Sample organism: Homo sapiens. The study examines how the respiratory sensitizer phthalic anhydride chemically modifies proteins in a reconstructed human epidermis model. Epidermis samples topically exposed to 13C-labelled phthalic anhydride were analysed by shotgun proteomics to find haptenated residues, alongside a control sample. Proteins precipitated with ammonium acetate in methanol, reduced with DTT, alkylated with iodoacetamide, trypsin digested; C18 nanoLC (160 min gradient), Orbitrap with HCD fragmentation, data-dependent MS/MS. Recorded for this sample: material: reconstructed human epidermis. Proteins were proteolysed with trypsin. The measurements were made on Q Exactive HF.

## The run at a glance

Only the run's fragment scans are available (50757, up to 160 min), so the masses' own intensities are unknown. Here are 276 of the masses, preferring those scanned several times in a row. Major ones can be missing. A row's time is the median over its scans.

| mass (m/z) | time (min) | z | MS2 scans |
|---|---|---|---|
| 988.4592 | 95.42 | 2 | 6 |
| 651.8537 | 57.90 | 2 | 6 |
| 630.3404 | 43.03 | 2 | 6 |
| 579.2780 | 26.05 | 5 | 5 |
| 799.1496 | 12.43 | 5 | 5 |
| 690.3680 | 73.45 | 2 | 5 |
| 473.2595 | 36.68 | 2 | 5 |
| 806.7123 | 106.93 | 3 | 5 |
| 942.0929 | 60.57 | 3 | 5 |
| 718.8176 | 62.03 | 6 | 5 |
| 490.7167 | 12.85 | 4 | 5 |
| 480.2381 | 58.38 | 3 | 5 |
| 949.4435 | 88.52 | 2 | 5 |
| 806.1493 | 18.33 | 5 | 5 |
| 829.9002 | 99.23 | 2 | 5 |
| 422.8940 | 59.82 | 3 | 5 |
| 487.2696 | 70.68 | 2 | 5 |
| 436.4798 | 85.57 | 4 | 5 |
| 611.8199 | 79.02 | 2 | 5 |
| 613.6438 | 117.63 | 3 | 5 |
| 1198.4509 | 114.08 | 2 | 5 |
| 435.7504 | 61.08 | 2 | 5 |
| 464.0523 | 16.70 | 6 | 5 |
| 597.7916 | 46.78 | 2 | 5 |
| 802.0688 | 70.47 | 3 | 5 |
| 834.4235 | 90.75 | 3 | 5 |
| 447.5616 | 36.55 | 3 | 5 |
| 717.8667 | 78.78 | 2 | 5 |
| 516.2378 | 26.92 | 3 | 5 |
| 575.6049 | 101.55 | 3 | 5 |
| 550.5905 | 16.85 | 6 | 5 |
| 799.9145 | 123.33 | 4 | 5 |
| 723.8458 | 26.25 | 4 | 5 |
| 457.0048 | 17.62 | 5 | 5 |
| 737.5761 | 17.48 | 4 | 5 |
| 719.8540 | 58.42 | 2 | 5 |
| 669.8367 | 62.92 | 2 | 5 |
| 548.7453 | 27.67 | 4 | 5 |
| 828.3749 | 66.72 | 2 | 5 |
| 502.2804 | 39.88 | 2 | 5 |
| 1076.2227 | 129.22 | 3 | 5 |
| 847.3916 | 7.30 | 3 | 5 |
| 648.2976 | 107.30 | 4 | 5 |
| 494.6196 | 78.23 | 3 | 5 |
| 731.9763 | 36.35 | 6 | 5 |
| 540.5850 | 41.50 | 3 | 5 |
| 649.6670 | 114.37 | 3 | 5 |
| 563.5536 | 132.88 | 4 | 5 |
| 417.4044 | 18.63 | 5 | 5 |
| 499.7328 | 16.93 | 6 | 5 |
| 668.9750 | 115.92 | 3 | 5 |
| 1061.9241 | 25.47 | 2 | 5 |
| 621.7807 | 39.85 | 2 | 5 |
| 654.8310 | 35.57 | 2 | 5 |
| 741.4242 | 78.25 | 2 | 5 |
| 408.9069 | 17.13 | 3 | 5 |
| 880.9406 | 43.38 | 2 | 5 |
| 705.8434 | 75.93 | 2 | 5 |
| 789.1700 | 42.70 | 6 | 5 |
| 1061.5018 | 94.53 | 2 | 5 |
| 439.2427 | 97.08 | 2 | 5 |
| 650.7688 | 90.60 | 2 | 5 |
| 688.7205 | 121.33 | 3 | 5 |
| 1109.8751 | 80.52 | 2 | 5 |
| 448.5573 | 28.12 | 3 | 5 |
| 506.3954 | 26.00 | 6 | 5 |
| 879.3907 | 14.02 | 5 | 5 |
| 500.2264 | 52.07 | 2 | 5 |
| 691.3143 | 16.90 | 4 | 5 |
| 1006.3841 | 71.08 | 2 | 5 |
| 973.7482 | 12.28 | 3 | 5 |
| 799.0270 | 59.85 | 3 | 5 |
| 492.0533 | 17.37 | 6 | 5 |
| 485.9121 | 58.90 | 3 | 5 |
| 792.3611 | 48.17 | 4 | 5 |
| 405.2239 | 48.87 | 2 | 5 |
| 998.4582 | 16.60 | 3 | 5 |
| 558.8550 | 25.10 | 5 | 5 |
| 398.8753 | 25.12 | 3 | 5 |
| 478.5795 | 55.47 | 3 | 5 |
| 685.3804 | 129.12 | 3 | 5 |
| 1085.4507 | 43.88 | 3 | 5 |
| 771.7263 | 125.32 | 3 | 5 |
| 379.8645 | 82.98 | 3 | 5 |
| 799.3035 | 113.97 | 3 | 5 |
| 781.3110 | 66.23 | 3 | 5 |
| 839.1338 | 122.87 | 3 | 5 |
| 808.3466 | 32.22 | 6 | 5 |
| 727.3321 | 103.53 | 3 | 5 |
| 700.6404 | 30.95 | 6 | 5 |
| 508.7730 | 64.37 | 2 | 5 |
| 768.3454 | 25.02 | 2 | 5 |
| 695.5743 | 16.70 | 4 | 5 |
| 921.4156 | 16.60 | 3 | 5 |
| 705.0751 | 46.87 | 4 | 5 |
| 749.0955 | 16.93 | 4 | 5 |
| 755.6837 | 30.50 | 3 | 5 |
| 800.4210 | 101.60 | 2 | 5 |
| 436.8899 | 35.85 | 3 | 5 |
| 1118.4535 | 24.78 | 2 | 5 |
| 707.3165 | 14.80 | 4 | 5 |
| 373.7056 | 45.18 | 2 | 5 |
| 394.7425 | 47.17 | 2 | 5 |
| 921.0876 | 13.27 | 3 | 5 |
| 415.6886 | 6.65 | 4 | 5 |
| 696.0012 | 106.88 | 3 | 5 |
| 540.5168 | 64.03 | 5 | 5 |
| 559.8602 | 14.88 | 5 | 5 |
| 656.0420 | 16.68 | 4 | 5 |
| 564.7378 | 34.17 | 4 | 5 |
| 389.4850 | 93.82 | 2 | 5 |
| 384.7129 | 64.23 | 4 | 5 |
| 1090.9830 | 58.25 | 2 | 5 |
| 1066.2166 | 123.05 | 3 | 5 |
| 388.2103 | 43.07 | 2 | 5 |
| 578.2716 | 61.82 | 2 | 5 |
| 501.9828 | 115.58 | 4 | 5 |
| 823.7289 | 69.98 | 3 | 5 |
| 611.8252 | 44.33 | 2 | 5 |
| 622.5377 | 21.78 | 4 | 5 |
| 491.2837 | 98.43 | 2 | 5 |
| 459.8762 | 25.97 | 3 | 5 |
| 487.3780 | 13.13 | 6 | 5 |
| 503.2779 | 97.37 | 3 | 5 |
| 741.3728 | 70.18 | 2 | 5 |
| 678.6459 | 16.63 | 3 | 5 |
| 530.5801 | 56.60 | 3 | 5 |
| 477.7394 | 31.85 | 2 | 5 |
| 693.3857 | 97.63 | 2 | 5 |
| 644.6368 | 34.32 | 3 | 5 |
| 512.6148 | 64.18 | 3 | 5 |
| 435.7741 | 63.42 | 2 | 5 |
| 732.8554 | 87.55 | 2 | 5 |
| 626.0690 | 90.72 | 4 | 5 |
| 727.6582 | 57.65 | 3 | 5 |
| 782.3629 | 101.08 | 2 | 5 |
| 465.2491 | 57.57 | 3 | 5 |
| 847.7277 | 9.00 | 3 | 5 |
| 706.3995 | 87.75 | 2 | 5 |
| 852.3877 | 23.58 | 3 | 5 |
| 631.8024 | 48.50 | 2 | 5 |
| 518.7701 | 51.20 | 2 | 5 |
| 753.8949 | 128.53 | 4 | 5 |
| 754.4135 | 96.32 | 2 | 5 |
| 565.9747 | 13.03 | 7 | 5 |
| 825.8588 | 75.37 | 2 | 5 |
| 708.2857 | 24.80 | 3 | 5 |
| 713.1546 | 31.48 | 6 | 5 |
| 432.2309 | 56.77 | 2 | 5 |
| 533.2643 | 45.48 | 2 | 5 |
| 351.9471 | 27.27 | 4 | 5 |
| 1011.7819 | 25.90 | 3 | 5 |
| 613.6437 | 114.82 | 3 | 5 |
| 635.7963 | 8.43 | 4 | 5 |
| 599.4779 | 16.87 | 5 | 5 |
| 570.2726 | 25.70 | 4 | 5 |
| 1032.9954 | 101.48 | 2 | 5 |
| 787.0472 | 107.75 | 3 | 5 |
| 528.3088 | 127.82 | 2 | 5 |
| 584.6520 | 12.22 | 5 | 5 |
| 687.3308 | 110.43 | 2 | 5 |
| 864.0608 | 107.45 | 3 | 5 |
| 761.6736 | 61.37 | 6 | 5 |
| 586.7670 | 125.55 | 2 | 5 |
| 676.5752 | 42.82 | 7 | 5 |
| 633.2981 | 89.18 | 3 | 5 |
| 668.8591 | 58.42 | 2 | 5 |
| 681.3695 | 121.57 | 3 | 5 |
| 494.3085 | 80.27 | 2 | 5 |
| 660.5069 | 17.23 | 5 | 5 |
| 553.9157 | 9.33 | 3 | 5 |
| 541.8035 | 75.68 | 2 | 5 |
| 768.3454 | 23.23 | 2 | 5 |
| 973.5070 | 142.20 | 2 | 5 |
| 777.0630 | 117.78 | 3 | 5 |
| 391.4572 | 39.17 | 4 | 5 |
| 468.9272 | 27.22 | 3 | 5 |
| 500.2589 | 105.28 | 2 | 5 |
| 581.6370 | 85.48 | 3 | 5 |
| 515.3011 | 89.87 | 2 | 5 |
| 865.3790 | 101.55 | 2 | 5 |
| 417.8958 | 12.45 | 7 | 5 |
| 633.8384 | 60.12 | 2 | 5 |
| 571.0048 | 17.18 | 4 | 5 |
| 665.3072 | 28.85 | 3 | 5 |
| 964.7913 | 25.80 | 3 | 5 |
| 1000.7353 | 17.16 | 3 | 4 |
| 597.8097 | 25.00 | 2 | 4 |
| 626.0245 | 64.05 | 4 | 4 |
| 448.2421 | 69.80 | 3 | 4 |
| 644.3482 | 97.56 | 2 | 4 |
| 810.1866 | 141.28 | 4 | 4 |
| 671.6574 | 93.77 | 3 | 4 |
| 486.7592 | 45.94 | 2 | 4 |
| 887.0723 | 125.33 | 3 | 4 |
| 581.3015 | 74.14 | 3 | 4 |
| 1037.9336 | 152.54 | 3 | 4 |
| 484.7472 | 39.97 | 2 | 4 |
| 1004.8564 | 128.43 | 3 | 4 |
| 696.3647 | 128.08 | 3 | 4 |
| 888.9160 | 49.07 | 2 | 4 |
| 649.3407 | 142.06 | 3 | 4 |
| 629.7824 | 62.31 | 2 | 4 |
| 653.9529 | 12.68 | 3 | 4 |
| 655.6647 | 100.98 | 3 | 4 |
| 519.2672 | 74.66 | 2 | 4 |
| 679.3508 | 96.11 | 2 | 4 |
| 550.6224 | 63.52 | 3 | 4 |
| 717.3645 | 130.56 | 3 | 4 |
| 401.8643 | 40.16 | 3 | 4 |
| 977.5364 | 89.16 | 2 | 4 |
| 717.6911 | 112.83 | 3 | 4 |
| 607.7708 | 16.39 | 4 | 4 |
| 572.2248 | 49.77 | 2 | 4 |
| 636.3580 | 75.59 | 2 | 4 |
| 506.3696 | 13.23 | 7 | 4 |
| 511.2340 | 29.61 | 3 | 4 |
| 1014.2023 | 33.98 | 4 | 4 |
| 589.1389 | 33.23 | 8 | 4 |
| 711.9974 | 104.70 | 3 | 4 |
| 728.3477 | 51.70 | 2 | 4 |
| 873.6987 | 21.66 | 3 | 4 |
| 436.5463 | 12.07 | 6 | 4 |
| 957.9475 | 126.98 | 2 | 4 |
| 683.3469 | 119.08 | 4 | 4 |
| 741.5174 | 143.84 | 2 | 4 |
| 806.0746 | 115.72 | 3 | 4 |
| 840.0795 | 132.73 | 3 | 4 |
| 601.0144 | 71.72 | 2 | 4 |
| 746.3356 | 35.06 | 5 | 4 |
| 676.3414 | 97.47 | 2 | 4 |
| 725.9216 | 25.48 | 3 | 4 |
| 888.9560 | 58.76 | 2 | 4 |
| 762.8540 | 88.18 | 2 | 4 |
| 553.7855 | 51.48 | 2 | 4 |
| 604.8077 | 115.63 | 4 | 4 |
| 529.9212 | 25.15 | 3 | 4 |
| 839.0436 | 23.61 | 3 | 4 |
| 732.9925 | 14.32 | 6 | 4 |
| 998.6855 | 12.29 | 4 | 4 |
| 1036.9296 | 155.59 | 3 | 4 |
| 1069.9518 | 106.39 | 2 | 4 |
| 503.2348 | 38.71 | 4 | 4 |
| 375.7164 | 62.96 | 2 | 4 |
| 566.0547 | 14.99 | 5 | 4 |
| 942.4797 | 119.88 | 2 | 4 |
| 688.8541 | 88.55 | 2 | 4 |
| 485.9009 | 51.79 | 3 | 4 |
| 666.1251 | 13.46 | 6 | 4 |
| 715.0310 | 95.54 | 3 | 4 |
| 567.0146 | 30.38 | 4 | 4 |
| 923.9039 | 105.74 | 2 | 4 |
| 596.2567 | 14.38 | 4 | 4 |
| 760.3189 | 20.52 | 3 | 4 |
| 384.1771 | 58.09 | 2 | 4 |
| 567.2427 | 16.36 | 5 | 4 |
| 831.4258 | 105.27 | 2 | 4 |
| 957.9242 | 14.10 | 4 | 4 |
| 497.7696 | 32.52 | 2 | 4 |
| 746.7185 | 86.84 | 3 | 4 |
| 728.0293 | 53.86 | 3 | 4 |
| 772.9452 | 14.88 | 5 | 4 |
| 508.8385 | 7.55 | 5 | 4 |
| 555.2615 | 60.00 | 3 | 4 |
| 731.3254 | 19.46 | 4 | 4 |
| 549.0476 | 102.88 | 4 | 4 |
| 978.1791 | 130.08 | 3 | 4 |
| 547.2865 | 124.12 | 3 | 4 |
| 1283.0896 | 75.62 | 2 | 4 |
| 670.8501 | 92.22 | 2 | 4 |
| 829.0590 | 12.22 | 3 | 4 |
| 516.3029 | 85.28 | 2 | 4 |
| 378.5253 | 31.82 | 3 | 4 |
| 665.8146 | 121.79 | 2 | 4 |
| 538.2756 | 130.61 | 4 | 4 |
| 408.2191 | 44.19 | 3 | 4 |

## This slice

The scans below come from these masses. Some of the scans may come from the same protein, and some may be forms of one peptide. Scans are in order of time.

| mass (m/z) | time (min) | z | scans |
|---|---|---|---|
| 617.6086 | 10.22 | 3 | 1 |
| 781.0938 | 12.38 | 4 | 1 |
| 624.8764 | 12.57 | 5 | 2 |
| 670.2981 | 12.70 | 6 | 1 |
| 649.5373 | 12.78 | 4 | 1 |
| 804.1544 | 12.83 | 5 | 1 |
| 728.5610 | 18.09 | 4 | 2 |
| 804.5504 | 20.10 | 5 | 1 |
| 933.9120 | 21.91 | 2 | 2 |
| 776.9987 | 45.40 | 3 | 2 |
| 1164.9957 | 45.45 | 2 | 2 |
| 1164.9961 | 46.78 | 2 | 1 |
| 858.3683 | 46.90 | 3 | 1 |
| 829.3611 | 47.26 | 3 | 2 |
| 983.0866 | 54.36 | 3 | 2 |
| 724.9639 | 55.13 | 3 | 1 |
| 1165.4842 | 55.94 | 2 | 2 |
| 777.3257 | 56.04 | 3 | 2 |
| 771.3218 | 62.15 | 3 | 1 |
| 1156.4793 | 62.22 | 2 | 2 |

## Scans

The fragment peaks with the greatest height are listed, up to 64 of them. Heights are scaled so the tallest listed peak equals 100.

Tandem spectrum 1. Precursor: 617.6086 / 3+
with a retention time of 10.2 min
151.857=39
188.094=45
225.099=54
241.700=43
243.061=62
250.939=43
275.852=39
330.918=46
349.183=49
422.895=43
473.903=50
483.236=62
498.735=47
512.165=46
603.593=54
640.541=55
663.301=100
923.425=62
Sequence: HSGSRHHEASTQ(deam)ADSSR [20%] / HSGSRHHEASTQADSSR at M+1 [5%]
Either deamidation, or the instrument picked a heavier isotope.
Peak identities for the leading candidate: b2 225.099; y3 349.183

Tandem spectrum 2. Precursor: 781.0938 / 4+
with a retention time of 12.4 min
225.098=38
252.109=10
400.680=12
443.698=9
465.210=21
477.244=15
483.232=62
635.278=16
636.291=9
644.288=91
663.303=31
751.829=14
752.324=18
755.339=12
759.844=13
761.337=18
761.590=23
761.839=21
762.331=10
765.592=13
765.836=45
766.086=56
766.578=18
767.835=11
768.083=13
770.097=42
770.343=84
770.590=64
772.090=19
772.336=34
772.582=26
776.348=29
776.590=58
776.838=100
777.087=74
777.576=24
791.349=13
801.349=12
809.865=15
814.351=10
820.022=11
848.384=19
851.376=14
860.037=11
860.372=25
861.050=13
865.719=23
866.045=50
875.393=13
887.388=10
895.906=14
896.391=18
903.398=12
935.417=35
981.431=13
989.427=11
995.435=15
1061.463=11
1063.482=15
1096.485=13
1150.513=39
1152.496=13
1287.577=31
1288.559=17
Sequence: HSGSRHHEASTQ(deam)ADSSRHSQSGQGESAGSR at M+2 [80%]
Peak identities: y13²⁺ 644.288; y12 1150.513; b2 225.098; y10 935.417; y13 1287.577; y7 663.303; p-NH3⁴⁺ 776.348; y25³⁺ 865.719; y9 848.384; b14²⁺ iso1 752.324; y13-H2O²⁺ 635.278; y11 1063.482; y5 477.244; b14²⁺ 751.829; y23-NH3²⁺ 1152.496; y8 791.349; y22²⁺ 1096.485; b9-H2O 981.431; y24³⁺ 820.022

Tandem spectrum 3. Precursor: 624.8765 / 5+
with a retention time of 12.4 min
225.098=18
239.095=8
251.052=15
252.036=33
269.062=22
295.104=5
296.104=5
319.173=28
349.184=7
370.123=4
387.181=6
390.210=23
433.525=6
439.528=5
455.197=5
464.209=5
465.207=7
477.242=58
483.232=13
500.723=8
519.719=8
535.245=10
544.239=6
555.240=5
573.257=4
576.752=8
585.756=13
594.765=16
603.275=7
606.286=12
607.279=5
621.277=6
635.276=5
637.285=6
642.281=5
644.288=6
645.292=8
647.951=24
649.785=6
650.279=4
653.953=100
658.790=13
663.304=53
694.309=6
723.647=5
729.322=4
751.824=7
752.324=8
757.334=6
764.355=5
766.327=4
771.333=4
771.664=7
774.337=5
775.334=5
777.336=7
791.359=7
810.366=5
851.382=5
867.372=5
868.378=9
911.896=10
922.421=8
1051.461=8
Sequence: HSGSRHHEASTQ(deam)ADSSRHSQSGQGESAGSR at M+1 [90%]
Peak identities: y5 477.242; y7 663.304; y3 319.173; y4 390.210; b2 225.098; b11-NH3²⁺ 585.756; b12²⁺ 658.790; y6 606.286; b6-NH3 645.292; b14²⁺ iso1 752.324; b14²⁺ 751.824; y8 791.359; b12-H2O²⁺ 649.785; b13²⁺ 694.309; p-NH3⁵⁺ 621.277; y15-NH3²⁺ 757.334; y13²⁺ 644.288; y8-H2O²⁺ 387.181; b12³⁺ 439.528; y13-H2O²⁺ 635.276; y23³⁺ 774.337; b12-NH3²⁺ 650.279

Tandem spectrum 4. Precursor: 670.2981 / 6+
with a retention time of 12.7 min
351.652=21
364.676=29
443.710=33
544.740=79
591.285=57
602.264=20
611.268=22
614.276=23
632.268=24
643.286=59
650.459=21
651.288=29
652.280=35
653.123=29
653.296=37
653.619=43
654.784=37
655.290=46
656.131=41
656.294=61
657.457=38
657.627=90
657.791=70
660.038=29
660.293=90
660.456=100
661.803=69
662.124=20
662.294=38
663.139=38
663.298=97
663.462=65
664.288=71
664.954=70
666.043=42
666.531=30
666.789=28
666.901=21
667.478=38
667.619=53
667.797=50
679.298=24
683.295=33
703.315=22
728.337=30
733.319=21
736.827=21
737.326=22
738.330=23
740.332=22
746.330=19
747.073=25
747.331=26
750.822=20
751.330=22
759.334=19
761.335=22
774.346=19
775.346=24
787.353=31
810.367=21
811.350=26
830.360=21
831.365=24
Sequence: QGSYHEQSVDRSGHSGSHHSHTTSQGRSDASHGQSGSR at M+1 [55%]
Peak identities: y11²⁺ 544.740; y6 591.285; y9²⁺ 443.710; y7²⁺ 364.676; b12-NH3²⁺ 679.298; y12-NH3²⁺ 614.276

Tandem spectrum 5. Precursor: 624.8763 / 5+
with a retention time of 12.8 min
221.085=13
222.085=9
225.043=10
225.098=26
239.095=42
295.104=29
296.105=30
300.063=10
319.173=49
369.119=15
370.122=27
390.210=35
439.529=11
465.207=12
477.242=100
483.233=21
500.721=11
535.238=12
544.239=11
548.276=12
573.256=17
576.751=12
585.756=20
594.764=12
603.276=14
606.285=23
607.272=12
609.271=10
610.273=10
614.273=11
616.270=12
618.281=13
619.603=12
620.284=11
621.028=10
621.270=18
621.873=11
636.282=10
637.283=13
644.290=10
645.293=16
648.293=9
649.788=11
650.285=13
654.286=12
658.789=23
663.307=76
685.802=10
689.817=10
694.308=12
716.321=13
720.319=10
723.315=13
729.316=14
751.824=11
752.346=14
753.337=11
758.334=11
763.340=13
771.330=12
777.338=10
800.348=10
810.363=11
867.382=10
Sequence: HSGSRHHEASTQ(deam)ADSSRHSQSGQGESAGSR at M+1 [85%]
Peak identities: y5 477.242; y7 663.307; y3 319.173; y4 390.210; b2 225.098; b12²⁺ 658.789; y6 606.285; b11-NH3²⁺ 585.756; p-NH3⁵⁺ 621.270; b12-H2O²⁺ iso1 650.285; b13²⁺ 694.308; b10-NH3²⁺ 535.238; b12³⁺ 439.529; b14²⁺ 751.824; b12-H2O²⁺ 649.788; y13²⁺ 644.290; b13-NH3²⁺ 685.802

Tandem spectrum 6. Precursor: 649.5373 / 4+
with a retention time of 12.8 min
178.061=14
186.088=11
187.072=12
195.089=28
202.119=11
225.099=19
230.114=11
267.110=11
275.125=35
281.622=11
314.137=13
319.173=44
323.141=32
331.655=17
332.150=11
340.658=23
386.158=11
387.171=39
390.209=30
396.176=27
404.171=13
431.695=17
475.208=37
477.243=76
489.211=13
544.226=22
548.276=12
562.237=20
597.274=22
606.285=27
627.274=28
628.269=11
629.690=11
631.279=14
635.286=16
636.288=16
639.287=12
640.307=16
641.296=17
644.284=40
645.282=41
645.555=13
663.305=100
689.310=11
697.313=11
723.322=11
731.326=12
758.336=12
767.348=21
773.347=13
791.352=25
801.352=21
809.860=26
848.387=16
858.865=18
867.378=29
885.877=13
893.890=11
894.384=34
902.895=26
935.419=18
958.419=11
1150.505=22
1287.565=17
Sequence: HHEASTQADSSR(cit)HSQSGQGESAGSR [90%]
Peak identities: y7 663.305; y5 477.243; y3 319.173; p-NH3⁴⁺ 645.282; y13²⁺ 644.284; b7-H2O²⁺ 387.171; b4 475.208; b2 275.125; b17-NH3²⁺ 894.384; b6-H2O²⁺ 323.141; y4 390.209; y17²⁺ 867.378; b7²⁺ 396.176; y6 606.285; b17²⁺ 902.895; y16²⁺ 809.860; b7 791.352; y12 1150.505; b5-H2O 544.226; y16-NH3²⁺ 801.352; b5 562.237; HS internal 225.099; y17-NH3²⁺ 858.865; y10 935.419; y13 1287.565; b8²⁺ 431.695; y9 848.387; y13-H2O²⁺ 635.286; b9²⁺ 489.211; b7-H2O 773.347; b3 404.171; AD internal 187.072; y22³⁺ 731.326; b6²⁺ 332.150; TQ internal 230.114; b5²⁺ 281.622; y19-NH3²⁺ 958.419; b13²⁺ 723.322; TQ-CO internal 202.119; b3-H2O 386.158; GQ internal 186.088; HE internal 267.110; b17-H2O²⁺ 893.890

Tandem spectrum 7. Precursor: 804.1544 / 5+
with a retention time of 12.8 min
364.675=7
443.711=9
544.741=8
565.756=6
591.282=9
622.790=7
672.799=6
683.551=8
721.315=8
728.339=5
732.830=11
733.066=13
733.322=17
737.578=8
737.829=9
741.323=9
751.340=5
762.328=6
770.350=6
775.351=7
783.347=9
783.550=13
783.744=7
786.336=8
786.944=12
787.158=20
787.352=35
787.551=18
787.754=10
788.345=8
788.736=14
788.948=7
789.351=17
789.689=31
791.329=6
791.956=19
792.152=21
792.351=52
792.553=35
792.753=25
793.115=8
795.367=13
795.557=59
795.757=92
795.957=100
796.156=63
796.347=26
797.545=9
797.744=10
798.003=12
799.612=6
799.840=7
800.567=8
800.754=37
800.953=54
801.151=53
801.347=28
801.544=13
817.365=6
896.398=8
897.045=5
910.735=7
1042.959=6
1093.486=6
Sequence: QGSYHEQSVDRSGHSGSHHSHTTSQGRSDASHGQSGSR at M+1 [15%] / QGSYHEQSVDRSGHSGSHHSHTTSQGR(cit)SDASHGQSGSR [10%] / Q(deam)GSYHEQSVDRSGHSGSHHSHTTSQGRSDASHGQSGSR [10%] / QGSYHEQSVDR(cit)SGHSGSHHSHTTSQGRSDASHGQSGSR [10%]
Peak identities for the leading candidate: y9²⁺ 443.711; y6 591.282; y11²⁺ 544.741; y7²⁺ 364.675; y12²⁺ 622.790; y7 728.339

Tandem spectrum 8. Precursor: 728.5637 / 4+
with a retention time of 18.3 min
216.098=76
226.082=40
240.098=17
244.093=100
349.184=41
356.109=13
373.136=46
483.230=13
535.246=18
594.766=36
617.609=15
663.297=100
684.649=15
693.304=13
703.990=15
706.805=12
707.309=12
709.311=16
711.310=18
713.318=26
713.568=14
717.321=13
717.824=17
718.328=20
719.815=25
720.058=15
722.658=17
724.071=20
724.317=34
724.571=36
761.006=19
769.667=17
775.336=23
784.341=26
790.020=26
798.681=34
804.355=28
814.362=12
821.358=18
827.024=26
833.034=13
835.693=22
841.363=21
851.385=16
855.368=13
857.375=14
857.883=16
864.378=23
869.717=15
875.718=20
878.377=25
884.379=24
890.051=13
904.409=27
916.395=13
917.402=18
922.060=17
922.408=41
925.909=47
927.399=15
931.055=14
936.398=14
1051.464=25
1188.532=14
Sequence: NEEQ(deam)SGDGSRHSGSRHHEASTQADSSR at M+1 [65%] / NEEQSGDGSRHSGSRHHEASTQADSSR at M+2 [25%]
Either deamidation, or the instrument picked a heavier isotope.
Peak identities for the leading candidate: b2 244.093; a2 216.098; b3 373.136; y3 349.184; b2-H2O 226.082; y11²⁺ 594.766; y9-H2O 904.409; y10 1051.464; y5 535.246; y8 851.385; y11 1188.532; b3-NH3 356.109

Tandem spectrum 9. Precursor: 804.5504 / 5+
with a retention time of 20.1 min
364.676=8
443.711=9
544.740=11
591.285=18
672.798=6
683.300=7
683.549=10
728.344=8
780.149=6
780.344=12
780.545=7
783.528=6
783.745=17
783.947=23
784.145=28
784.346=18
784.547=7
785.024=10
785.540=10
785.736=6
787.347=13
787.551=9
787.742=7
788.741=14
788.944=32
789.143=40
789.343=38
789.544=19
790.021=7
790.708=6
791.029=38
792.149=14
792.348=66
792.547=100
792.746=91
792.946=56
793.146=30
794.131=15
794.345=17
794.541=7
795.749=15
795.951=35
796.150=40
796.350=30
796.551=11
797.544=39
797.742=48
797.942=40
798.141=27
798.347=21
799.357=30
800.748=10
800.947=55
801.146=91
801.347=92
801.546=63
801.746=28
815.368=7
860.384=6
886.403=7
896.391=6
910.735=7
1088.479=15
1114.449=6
Sequence: QGSYHEQSVDRSGHSGSHHSHTTSQ(deam)GRSDASHGQSGSR at M+2 [20%] / Q(deam)GSYHEQSVDRSGHSGSHHSHTTSQGRSDASHGQSGSR at M+2 [20%] / QGSYHEQSVDRSGHSGSHHSHTTSQGRSDASHGQSGSR at M+3 [10%] / QGSYHEQ(deam)SVDRSGHSGSHHSHTTSQGRSDASHGQSGSR at M+2 [10%]
Either deamidation, or the instrument picked a heavier isotope.
Peak identities for the leading candidate: y16-NH3²⁺ 801.347; p-NH3⁵⁺ iso2 801.146; p-NH3⁵⁺ iso1 800.947; y8-NH3 iso1 799.357; y8-NH3 798.347; y6 591.285; y11 1088.479; y11²⁺ 544.740; p-NH3⁵⁺ 800.748; y9²⁺ 443.711; y7 728.344; y7²⁺ 364.676; y27³⁺ 910.735; y8 815.368; y9 886.403; y17²⁺ 860.384; b10-NH3 1114.449

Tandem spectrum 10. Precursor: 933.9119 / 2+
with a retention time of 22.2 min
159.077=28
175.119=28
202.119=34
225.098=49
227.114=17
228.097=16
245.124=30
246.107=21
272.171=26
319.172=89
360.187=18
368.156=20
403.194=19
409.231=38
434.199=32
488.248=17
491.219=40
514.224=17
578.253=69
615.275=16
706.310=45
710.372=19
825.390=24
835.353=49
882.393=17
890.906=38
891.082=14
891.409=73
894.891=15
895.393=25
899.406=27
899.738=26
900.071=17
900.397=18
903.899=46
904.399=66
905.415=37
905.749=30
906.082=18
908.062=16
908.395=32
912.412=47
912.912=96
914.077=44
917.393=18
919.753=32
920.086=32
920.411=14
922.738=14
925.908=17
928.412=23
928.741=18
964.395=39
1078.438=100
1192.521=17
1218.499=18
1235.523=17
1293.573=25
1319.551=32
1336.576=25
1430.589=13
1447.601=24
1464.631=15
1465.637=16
Sequence: SASR(cit)ETRNEEQSGDGSR [50%] / SASRETR(cit)NEEQSGDGSR [40%]
Positional isomers that this scan does not fully resolve.
Peak identities for the leading candidate: y10 1078.438; y3 319.172; y6 578.253; y8 835.353; y7 706.310; y5 491.219; y9 964.395; y4 434.199; y2-NH3 245.124; b2 159.077; y1 175.119; y13-NH3 1447.601; b3 246.107; b4 403.194; b5-H2O 514.224; b6-H2O 615.275; y13 iso1 1465.637; b3-H2O 228.097; y13 1464.631

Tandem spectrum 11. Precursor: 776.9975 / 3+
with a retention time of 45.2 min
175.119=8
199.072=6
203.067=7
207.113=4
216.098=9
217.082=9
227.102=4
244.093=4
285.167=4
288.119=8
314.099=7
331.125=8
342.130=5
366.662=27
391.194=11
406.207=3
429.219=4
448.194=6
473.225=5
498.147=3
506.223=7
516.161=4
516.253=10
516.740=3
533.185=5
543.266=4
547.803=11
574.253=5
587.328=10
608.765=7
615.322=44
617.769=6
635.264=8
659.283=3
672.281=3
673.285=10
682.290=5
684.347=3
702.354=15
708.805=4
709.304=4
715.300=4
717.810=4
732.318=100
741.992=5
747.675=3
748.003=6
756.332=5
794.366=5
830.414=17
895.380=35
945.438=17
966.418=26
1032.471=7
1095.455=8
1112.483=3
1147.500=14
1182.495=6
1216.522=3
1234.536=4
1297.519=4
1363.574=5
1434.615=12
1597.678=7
Sequence: RQGSSVSQDSDSEAYPEDSER [99%]
Peak identities: y6 732.318; b6 615.322; y7 895.380; y6²⁺ 366.662; y8 966.418; b8 830.414; b9 945.438; b7 702.354; b11 1147.500; b14 1434.615; y3 391.194; b13-H2O²⁺ 673.285; a6 587.328; b5 516.253; SE internal 217.082; SQ internal 216.098; SQD internal 331.125; y9 1095.455; SEA internal 288.119; y1 175.119; y5 635.264; y4 506.223; b12-H2O²⁺ 608.765; DS internal 203.067; b15 1597.678; b10 1032.471; SE-H2O internal 199.072; y10 1182.495; b12²⁺ 617.769; y7²⁺ 448.194; PED internal 342.130; b13²⁺ 682.290; b13 1363.574; b11²⁺ 574.253; b9²⁺ 473.225; b14²⁺ 717.810; y11 1297.519; b14-H2O²⁺ iso1 709.304; b4 429.219; QD internal 244.093; b14-H2O²⁺ 708.805; b12 1234.536; PE internal 227.102; b2 285.167; b10²⁺ 516.740; b12-H2O 1216.522; b7-H2O 684.347

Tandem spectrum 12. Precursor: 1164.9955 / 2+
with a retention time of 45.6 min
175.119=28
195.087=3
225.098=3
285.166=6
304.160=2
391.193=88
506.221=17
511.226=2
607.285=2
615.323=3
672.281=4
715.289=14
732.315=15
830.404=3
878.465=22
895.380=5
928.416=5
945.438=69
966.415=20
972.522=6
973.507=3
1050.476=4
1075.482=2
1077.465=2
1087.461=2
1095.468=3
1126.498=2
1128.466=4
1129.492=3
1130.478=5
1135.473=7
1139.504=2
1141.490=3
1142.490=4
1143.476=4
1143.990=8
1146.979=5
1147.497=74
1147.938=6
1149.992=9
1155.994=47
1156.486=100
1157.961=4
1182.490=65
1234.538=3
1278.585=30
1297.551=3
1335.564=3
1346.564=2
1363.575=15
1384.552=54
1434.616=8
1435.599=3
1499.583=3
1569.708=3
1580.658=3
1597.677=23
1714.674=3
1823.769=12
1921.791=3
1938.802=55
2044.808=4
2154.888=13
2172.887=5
Same neutral mass as scan 11, in a different charge state and at about the same time. Shared peaks include that scan's y1, y3, y4, y6, y7, y8, y9 and y10.
Sequence: RQGSSVSQDSDSEAYPEDSER [99%]
Peak identities: p-NH3²⁺ 1156.486; y3 391.193; b11 1147.497; b9 945.438; y10 1182.490; b18 1938.802; y12 1384.552; p-H2O²⁺ 1155.994; y1 175.119; b15 1597.677; y8 966.415; y4 506.221; y6 732.315; b13 1363.575; y6-NH3 715.289; b20 2154.888; b17 1823.769; b14 1434.616; b2 285.166; y7 895.380; b11-NH3 1130.478; b9-NH3 928.416; y20 2172.887; y19 2044.808; b8 830.404; b18-NH3 1921.791; b15-NH3 1580.658; b6 615.323; b11-H2O 1129.492; y15 1714.674; b12 1234.538; y9 1095.468; y13 1499.583; y9-H2O 1077.465; y2 304.160; b13-NH3 1346.564

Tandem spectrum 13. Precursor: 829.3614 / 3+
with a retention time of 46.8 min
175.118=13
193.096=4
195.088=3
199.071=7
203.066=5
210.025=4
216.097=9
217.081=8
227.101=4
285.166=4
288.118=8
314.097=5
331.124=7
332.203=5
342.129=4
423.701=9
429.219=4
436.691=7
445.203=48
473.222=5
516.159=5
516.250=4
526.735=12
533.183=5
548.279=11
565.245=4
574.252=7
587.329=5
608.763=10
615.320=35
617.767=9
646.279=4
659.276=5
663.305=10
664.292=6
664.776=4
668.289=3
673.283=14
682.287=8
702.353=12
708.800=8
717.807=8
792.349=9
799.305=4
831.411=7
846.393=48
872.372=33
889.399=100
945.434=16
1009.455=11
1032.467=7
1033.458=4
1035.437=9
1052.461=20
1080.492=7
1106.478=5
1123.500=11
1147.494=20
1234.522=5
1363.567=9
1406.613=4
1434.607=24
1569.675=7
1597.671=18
Compared with scan 12, the neutral mass is about 157.09 Da heavier. The peaks in common include scan 12's b6, b9, b11, b12, b13, b14, b15 and y1. Moved by the same mass: that scan's y3 to 548.279 (y4 here), y4 to 663.305 (y5 here), y6 to 889.399 (y7 here), y7 to 1052.461 (y8 here), y8 to 1123.500 (y9 here).
Sequence: RQGSSVSQDSDSEAYPEDSER(cit)R [75%] / RQGSSVSQDSDSEAYPEDSERR(cit) [10%]
Positional isomers that this scan does not fully resolve.
Peak identities for the leading candidate: y7 889.399; y7²⁺ 445.203; b6 615.320; y7-NH3 872.372; b14 1434.607; y8 1052.461; b11 1147.494; b15 1597.671; b9 945.434; b13-H2O²⁺ 673.283; y1 175.118; y8²⁺ 526.735; b7 702.353; y9 1123.500; y4 548.279; y5 663.305; b12-H2O²⁺ 608.763; SQ internal 216.097; y6 792.349; b12²⁺ 617.767; b13 1363.567; y8-NH3 1035.437; b14-H2O²⁺ 708.800; b14²⁺ 717.807; b13²⁺ 682.287; SE internal 217.081; SEA internal 288.118; b10 1032.467; SE-H2O internal 199.071; y7-NH3²⁺ 436.691; a15 1569.675; b11²⁺ 574.252; SQD internal 331.124; y2 332.203; a6 587.329; b9²⁺ 473.222; DS internal 203.066; y9-NH3 1106.478; b12 1234.522; a14 1406.613; b5 516.250; y5-NH3 646.279; PED internal 342.129; b4 429.219; PE internal 227.101; b11-H2O²⁺ 565.245; b2 285.166

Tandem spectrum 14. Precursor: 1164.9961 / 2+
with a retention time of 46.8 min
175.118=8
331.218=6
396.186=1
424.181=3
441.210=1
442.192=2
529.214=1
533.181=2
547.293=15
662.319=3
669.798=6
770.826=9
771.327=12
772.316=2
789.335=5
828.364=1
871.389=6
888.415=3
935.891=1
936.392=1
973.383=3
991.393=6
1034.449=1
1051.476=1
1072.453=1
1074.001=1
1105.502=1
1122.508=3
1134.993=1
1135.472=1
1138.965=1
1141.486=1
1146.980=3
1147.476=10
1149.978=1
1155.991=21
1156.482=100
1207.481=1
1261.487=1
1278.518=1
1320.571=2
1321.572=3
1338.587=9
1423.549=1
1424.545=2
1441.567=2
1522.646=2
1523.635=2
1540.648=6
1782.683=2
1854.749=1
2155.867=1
Sequence: QGSSVSQDSDSEAYPEDSERR [99%]
Peak identities: p-NH3²⁺ 1156.482; p-H2O²⁺ 1155.991; y4 547.293; b8-H2O 771.327; y11 1338.587; y13²⁺ 770.826; y1 175.118; b10 991.393; y7-NH3 871.389; y11²⁺ 669.798; y13 1540.648; y2 331.218; b8 789.335; y7 888.415; b10-H2O 973.383; y9 1122.508; y5 662.319; y11-NH3 1321.572; y11-H2O 1320.571; b17 1782.683; b5-NH3 442.192; y13-H2O 1522.646; b14 1441.567; b14-NH3 1424.545; y19²⁺ 1072.453; y16²⁺ iso1 936.392; y8-NH3 1034.449; b13-NH3 1261.487; b5-H2O 441.210; y8 1051.476; b14-H2O 1423.549; y16²⁺ 935.891

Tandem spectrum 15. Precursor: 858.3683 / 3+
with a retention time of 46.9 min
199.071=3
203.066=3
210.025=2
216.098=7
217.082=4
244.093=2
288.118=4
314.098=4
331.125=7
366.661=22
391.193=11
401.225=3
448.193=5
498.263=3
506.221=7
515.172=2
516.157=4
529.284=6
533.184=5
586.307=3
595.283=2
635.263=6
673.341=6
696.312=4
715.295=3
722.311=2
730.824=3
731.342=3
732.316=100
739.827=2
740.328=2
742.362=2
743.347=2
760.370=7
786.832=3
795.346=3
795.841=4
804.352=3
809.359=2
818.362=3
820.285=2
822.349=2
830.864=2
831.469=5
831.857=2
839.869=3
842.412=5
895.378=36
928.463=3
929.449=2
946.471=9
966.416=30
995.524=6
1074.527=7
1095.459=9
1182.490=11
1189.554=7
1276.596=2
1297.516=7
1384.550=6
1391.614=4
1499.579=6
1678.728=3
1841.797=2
Against scan 12, the neutral mass is about 244.11 Da heavier. Shared peaks include that scan's y4, y6, y7, y8, y9, y10, y12 and y13. Shifted by that mass: scan 12's b2 to 529.284 (b4 here), b8 to 1074.527 (b10 here), b9 to 1189.554 (b11 here), b11 to 1391.614 (b13 here), b14 to 1678.728 (b16 here).
Sequence: SRR(cit)QGSSVSQDSDSEAYPEDSER [60%] / SR(cit)RQGSSVSQDSDSEAYPEDSER [30%]
Positional isomers that this scan does not fully resolve.
Peak identities for the leading candidate: y6 732.316; y7 895.378; y8 966.416; y6²⁺ 366.661; y10 1182.490; y3 391.193; y9 1095.459; b9 946.471; SQD internal 331.125; y11 1297.516; b10 1074.527; SQ internal 216.098; y4 506.221; b11 1189.554; b7 760.370; y12 1384.550; y13 1499.579; b6 673.341; b4 529.284; y5 635.263; y7²⁺ 448.193; b8-NH3 842.412; b13 1391.614; SEA internal 288.118; b15-NH3²⁺ 795.841; SE internal 217.082; b13²⁺ 696.312; b15-H2O²⁺ 795.346; b15²⁺ 804.352; y6-NH3 715.295; b14-H2O²⁺ 730.824; b16²⁺ 839.869; b16 1678.728; b3 401.225; SE-H2O internal 199.071; b5 586.307; b9-H2O 928.463; DS internal 203.066; b7-H2O 742.362; b17 1841.797; b14²⁺ iso1 740.328; b14²⁺ 739.827; QD internal 244.093; b9-NH3 929.449; b7-NH3 743.347; b12 1276.596; b16-H2O²⁺ 830.864; b11²⁺ 595.283

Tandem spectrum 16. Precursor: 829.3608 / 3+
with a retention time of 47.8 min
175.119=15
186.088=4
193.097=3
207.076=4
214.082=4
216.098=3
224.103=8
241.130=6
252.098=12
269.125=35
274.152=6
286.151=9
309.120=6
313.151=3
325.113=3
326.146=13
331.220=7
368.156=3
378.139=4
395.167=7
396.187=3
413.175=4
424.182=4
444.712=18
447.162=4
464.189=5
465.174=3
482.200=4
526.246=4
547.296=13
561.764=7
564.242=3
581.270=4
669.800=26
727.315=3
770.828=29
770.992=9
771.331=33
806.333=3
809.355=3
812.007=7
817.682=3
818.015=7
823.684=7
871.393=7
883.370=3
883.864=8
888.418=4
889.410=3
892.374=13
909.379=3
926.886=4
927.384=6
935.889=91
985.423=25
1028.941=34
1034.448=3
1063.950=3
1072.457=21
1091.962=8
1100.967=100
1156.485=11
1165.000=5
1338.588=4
Relative to scan 14, this peptide measures about 157.08 Da heavier. Shared peaks include that scan's y2, y4, y7, y11, y11²⁺, y13²⁺, y16²⁺ and y19²⁺.
Sequence: R(cit)QGSSVSQDSDSEAYPEDSERR [90%]
Peak identities: y20²⁺ 1100.967; y16²⁺ 935.889; b2-NH3 269.125; y18²⁺ 1028.941; y13²⁺ iso1 771.331; y13²⁺ 770.828; y11²⁺ 669.800; y17²⁺ 985.423; y19²⁺ 1072.457; y7²⁺ 444.712; y1 175.119; y15²⁺ 892.374; b3-NH3 326.146; y4 547.296; b21²⁺ 1156.485; b2 286.151; y15-NH3²⁺ 883.864; y20-H2O²⁺ 1091.962; y7-NH3 871.393; y2 331.220; y9²⁺ 561.764; p-NH3³⁺ 823.684; y16-NH3²⁺ 927.384; y4²⁺ 274.152; y21²⁺ 1165.000; y7 888.418; y16-H2O²⁺ 926.886; b4-NH3 413.175; y11 1338.588; y8²⁺ 526.246; QG internal 186.088; y12²⁺ 727.315; y19-NH3²⁺ 1063.950; y15-H2O²⁺ 883.370; y8-NH3 1034.448; y6²⁺ 396.187; SQ internal 216.098

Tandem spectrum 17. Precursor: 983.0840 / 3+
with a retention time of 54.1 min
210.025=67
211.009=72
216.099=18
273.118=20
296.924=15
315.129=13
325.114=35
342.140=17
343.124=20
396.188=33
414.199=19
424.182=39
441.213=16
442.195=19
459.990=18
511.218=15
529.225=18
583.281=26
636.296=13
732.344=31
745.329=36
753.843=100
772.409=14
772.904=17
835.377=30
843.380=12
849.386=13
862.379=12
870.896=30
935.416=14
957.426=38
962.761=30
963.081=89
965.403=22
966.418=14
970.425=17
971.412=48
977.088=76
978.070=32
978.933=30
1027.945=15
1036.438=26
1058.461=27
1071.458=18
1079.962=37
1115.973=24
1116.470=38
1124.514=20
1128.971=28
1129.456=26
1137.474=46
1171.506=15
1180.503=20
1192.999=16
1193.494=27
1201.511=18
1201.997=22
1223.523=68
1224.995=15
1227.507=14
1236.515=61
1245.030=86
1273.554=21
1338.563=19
Sequence: QGSSVSQDSDSEAYPEDSER(cit)RSESASR [50%] / QGSSVSQDSDSEAYPEDSERR(cit)SESASR [40%]
Positional isomers that this scan does not fully resolve.
Peak identities for the leading candidate: y13²⁺ 753.843; y22²⁺ 1245.030; p-H2O³⁺ 977.088; y22-NH3²⁺ 1236.515; y20²⁺ 1137.474; y19²⁺ 1079.962; y13-NH3²⁺ 745.329; y17²⁺ 978.933; y14²⁺ 835.377; y15²⁺ 870.896; y20-NH3²⁺ 1128.971; y21-NH3²⁺ iso1 1193.494; y10²⁺ 583.281; y18²⁺ 1036.438; b3 273.118; b4-NH3 343.124; b5-NH3 442.195; b6-NH3 529.225; y21²⁺ 1201.511; y19-NH3²⁺ 1071.458; SQ internal 216.099; b4-H2O 342.140; y17-NH3²⁺ 970.425; y21-NH3²⁺ 1192.999; b5-H2O 441.213; y16²⁺ 935.416; y6 636.296; y15-NH3²⁺ 862.379

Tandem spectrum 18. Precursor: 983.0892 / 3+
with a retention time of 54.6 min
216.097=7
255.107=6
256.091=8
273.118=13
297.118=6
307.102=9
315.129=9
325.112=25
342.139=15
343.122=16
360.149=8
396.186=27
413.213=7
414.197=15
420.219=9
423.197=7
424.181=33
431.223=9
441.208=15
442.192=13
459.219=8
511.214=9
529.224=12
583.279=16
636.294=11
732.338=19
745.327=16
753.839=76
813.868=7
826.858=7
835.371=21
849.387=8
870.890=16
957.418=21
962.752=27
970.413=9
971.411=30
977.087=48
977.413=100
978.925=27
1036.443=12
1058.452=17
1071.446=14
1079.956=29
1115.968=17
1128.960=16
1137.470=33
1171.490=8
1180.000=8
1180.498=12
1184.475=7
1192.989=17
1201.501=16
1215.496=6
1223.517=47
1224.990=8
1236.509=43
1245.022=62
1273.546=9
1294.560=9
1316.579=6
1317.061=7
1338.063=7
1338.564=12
Against scan 14, this peptide measures about 618.27 Da heavier. Moved by the same mass, divided by the ion's charge: that scan's y11²⁺ to 978.925 (y17²⁺ here), y13²⁺ to 1079.956 (y19²⁺ here), y16²⁺ to 1245.022 (y22²⁺ here).
Sequence: QGSSVSQDSDSEAYPEDSER(cit)RSESASR [55%] / QGSSVSQDSDSEAYPEDSERR(cit)SESASR [35%]
Positional isomers that this scan does not fully resolve.
Peak identities for the leading candidate: p-NH3³⁺ 977.413; y13²⁺ 753.839; y22²⁺ 1245.022; p-H2O³⁺ 977.087; y22-NH3²⁺ 1236.509; y20²⁺ 1137.470; y19²⁺ 1079.956; y17²⁺ 978.925; y14²⁺ 835.371; y21-NH3²⁺ 1192.989; y13-NH3²⁺ 745.327; b4-NH3 343.122; y15²⁺ 870.890; y20-NH3²⁺ 1128.960; y10²⁺ 583.279; y21²⁺ 1201.501; b4-H2O 342.139; b5-H2O 441.208; y19-NH3²⁺ 1071.446; b5-NH3 442.192; b3 273.118; b6-NH3 529.224; y18²⁺ 1036.443; y24²⁺ iso1 1338.564; y6 636.294; y17-NH3²⁺ 970.413; y4 420.219; a5 431.223; b4 360.149; b3-NH3 256.091; b5 459.219; y14-NH3²⁺ 826.858; SQ internal 216.097; y24²⁺ 1338.063; b3-H2O 255.107

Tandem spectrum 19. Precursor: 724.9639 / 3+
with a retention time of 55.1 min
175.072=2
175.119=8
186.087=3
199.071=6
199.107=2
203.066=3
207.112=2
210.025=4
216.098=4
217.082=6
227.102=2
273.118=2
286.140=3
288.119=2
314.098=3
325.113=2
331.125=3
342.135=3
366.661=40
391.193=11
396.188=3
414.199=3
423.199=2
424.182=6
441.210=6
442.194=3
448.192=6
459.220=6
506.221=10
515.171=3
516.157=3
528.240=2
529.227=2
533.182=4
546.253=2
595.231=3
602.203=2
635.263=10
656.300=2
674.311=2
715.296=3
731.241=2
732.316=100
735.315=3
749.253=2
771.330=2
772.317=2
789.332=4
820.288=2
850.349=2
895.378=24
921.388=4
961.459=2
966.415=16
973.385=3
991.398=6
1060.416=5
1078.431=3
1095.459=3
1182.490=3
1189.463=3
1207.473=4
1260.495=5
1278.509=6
Relative to scan 11, the neutral mass is about 156.10 Da lighter. Shared peaks include scan 11's y5, y6, y6²⁺, y7, y7²⁺, y8, y9 and y10. Moved by the same mass: scan 11's b4 to 273.118 (b3 here), b6 to 459.220 (b5 here), b7 to 546.253 (b6 here), b8 to 674.311 (b7 here), b9 to 789.332 (b8 here).
Sequence: QGSSVSQDSDSEAYPEDSER [99%]
Peak identities: y6 732.316; y6²⁺ 366.661; y7 895.378; y8 966.415; y3 391.193; y4 506.221; y5 635.263; y1 175.119; SE-H2O internal 199.071; b13 1278.509; b5 459.220; SE internal 217.082; b10 991.398; y7²⁺ 448.192; b5-H2O 441.210; b11-H2O 1060.416; b13-H2O 1260.495; b12 1207.473; b8 789.332; SQ internal 216.098; SQD internal 331.125; y9 1095.459; b12-H2O 1189.463; y6-NH3 715.296; b2 186.087; b11 1078.431; y10 1182.490; b10-H2O 973.385; b5-NH3 442.194; DS internal 203.066; SEA internal 288.119; b7 674.311; SS internal 175.072; b7-H2O 656.300; PE internal 227.102; b8-H2O 771.330; b6-H2O 528.240; b6 546.253; b3 273.118; b8-NH3 772.317; PE-CO internal 199.107; b6-NH3 529.227

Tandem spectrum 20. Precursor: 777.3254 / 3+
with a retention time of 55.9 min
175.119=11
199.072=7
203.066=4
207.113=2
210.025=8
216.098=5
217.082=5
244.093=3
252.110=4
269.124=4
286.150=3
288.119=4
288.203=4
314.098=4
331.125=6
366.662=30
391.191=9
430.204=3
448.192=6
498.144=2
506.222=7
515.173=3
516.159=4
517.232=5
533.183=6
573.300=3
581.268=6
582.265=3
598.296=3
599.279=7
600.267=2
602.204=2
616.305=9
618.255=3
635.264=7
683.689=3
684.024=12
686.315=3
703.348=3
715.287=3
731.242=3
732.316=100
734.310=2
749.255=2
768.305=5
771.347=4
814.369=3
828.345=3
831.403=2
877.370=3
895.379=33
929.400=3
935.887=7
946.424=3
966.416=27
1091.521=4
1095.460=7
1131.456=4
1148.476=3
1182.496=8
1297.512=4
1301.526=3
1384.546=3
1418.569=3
Relative to scan 12, the neutral mass is about 0.98 Da heavier. The peaks in common include that scan's y3, y4, y6, y7, y8, y9, y10 and y12. Moved by the same mass: that scan's b2 to 286.150, b6 to 616.305, b9 to 946.424, b11 to 1148.476.
Sequence: R(cit)QGSSVSQDSDSEAYPEDSER [99%]
Peak identities: y6 732.316; y7 895.379; y6²⁺ 366.662; y8 966.416; y1 175.119; y3 391.191; b6 616.305; y10 1182.496; b6-NH3 599.279; y5 635.264; y9 1095.460; y4 506.222; SE-H2O internal 199.072; y7²⁺ 448.192; SQD internal 331.125; SQ internal 216.098; b5 517.232; SE internal 217.082; DS internal 203.066; b11-NH3 1131.456; SEA internal 288.119; y11 1297.512; b2-NH3 269.124; b11 1148.476; b6-H2O 598.296; b9 946.424; b12²⁺ 618.255; b9-NH3 929.400; QD internal 244.093; b14-NH3 1418.569; b4 430.204; y12 1384.546; b8-NH3 814.369; y7-H2O 877.370; b2 286.150; b7-NH3 686.315; y6-NH3 715.287; b8 831.403

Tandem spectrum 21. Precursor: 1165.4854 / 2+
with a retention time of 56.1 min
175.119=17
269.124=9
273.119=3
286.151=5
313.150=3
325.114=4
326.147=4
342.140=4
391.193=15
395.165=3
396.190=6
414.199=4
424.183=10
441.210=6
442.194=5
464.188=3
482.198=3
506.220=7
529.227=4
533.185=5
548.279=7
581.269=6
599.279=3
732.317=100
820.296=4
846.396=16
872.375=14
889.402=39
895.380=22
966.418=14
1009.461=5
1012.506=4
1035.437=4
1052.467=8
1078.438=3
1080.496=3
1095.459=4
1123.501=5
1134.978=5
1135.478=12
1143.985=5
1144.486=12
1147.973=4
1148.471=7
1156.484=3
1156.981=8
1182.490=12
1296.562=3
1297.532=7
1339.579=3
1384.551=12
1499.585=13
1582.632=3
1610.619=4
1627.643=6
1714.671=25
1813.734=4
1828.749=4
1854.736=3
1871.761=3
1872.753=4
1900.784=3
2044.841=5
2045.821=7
The same neutral mass as scan 20, at another charge and at about the same time. The peaks in common include that scan's y4, y6, y7, y8, y9, y10, y11 and y12.
Sequence: R(cit)QGSSVSQDSDSEAYPEDSER [99%]
Peak identities: y6 732.317; y15 1714.671; y7 895.380; y1 175.119; y3 391.193; y8 966.418; y13 1499.585; y10 1182.490; y12 1384.551; b2-NH3 269.124; p-NH3²⁺ 1156.981; b11 1148.471; y4 506.220; y11 1297.532; y14 1627.643; y19 2044.841; b2 286.151; y9 1095.459; y16 1813.734; b3-NH3 326.147; y14-NH3 1610.619; y17 1900.784; b6-NH3 599.279; QGS internal 273.119; p-H2O²⁺ 1156.484; b20²⁺ 1078.438

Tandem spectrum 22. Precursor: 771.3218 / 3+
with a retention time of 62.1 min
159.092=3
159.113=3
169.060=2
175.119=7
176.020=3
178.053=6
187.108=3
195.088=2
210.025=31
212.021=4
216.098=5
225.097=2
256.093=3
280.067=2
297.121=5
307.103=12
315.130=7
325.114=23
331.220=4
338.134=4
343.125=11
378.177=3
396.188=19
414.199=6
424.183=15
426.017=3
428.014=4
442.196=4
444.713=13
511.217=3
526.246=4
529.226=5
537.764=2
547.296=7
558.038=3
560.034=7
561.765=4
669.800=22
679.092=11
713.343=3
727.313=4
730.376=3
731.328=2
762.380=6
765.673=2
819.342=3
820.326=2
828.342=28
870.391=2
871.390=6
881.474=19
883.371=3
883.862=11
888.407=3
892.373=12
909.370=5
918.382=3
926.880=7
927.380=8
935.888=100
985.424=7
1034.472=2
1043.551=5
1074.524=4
Compared with scan 14, this peptide measures about 17.03 Da lighter. Shared peaks include that scan's y1, y2, y4, y11²⁺ and y16²⁺.
Sequence: (pyro)-QGSSVSQDSDSEAYPEDSERR [99%]
Peak identities: y16²⁺ 935.888; y14²⁺ 828.342; b4-H2O 325.114; y11²⁺ 669.800; y6²⁺ 396.188; b5-H2O 424.183; y7²⁺ 444.713; y15²⁺ 892.373; y15-NH3²⁺ 883.862; b4 343.125; y16-NH3²⁺ 927.380; y17²⁺ 985.424; y4 547.296; a4 315.130; y1 175.119; y16-H2O²⁺ 926.880; y7-NH3 871.390; a5 414.199; SQ internal 216.098; b6 529.226; y2 331.220; y12²⁺ 727.313; y9²⁺ 561.765; y8²⁺ 526.246; b5 442.196; b3 256.093; SV-CO internal 159.113; y15-H2O²⁺ 883.371; SV internal 187.108; b6-H2O 511.217; y14-H2O²⁺ 819.342; b2 169.060

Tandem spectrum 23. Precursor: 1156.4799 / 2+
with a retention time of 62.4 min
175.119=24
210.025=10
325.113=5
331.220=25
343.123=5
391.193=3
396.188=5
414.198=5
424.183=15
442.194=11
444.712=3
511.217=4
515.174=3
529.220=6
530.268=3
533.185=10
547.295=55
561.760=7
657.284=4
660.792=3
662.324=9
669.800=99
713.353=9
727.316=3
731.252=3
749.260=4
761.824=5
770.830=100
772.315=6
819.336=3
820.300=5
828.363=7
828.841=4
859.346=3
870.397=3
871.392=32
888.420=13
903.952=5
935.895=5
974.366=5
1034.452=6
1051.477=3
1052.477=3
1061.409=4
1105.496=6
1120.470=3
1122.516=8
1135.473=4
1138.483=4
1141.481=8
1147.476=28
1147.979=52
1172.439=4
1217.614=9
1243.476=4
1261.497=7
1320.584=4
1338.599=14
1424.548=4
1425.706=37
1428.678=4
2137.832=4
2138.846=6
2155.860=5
Same neutral mass as scan 22, at another charge and at about the same time. Recurring here: scan 22's b5, b6, y1, y2, y4, y11²⁺, y12²⁺ and y16²⁺.
Sequence: (pyro)-QGSSVSQDSDSEAYPEDSERR [99%]
Peak identities: y13²⁺ 770.830; y11²⁺ 669.800; y4 547.295; p-NH3²⁺ 1147.979; y7-NH3 871.392; p-H2O²⁺ 1147.476; y2 331.220; y1 175.119; b5-H2O 424.183; y11 1338.599; y7 888.420; b5 442.194; y5 662.324; y9 1122.516; b13 1261.497; b6 529.220; b20 iso1 2138.846; y9-NH3 1105.496; y8-NH3 1034.452; b8 772.315; b4 343.123; y16²⁺ 935.895; b4-H2O 325.113; y13-H2O²⁺ 761.824; a5 414.198; b10 974.366; b13-H2O 1243.476; b11 1061.409; b7 657.284; b6-H2O 511.217; b12-H2O 1172.439; b14 1424.548; y11-H2O 1320.584; b20 2137.832; y8 iso1 1052.477; y8 1051.477; y4-NH3 530.268; y12²⁺ 727.316; b9 859.346; y11-H2O²⁺ 660.792; y14-H2O²⁺ 819.336; y7-H2O 870.397

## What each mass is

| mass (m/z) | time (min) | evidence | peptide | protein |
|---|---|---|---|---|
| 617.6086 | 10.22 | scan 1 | HSGSRHHEASTQ(deam)ADSSR (only a guess) | FLG, if the peptide is right |
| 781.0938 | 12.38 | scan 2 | HSGSRHHEASTQ(deam)ADSSRHSQSGQGESAGSR at M+2 (uncertain) | FLG, if the peptide is right |
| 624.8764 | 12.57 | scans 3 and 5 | HSGSRHHEASTQ(deam)ADSSRHSQSGQGESAGSR at M+1 | FLG |
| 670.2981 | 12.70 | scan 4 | QGSYHEQSVDRSGHSGSHHSHTTSQGRSDASHGQSGSR at M+1 (uncertain) | FLG, if the peptide is right |
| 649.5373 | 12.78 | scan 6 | HHEASTQADSSR(cit)HSQSGQGESAGSR | FLG |
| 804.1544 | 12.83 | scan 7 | QGSYHEQSVDRSGHSGSHHSHTTSQGRSDASHGQSGSR at M+1 (only a guess) | FLG, if the peptide is right |
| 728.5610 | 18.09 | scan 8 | NEEQ(deam)SGDGSRHSGSRHHEASTQADSSR at M+1 (uncertain) | FLG |
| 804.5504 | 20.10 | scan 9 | QGSYHEQSVDRSGHSGSHHSHTTSQ(deam)GRSDASHGQSGSR at M+2 (only a guess) | FLG, if the peptide is right |
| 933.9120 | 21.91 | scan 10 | SASR(cit)ETRNEEQSGDGSR (site uncertain) | FLG |
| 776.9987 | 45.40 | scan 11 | RQGSSVSQDSDSEAYPEDSER | FLG |
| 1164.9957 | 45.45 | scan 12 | RQGSSVSQDSDSEAYPEDSER | FLG |
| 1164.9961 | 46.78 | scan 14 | QGSSVSQDSDSEAYPEDSERR | FLG |
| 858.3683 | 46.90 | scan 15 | SRR(cit)QGSSVSQDSDSEAYPEDSER (site uncertain) | FLG |
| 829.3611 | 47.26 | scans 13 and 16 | R(cit)QGSSVSQDSDSEAYPEDSERR | FLG |
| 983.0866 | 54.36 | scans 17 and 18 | QGSSVSQDSDSEAYPEDSER(cit)RSESASR (site uncertain) | FLG |
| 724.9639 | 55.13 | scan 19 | QGSSVSQDSDSEAYPEDSER | FLG |
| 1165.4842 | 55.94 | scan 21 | R(cit)QGSSVSQDSDSEAYPEDSER | FLG |
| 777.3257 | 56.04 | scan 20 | R(cit)QGSSVSQDSDSEAYPEDSER | FLG |
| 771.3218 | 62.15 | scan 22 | (pyro)-QGSSVSQDSDSEAYPEDSERR | FLG |
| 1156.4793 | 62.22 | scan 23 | (pyro)-QGSSVSQDSDSEAYPEDSERR | FLG |

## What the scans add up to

- Scans 3, 5, 6, 8, 10, 11, 12, 13, 14, 15, 16, 17, 18, 19, 20, 21, 22 and 23: 10 peptides of Filaggrin (FLG, P20930). These scans cover residues 3808-3854 and 3856-3885 of its 4061 residues. Scans 1, 2, 4, 7 and 9 may belong here too.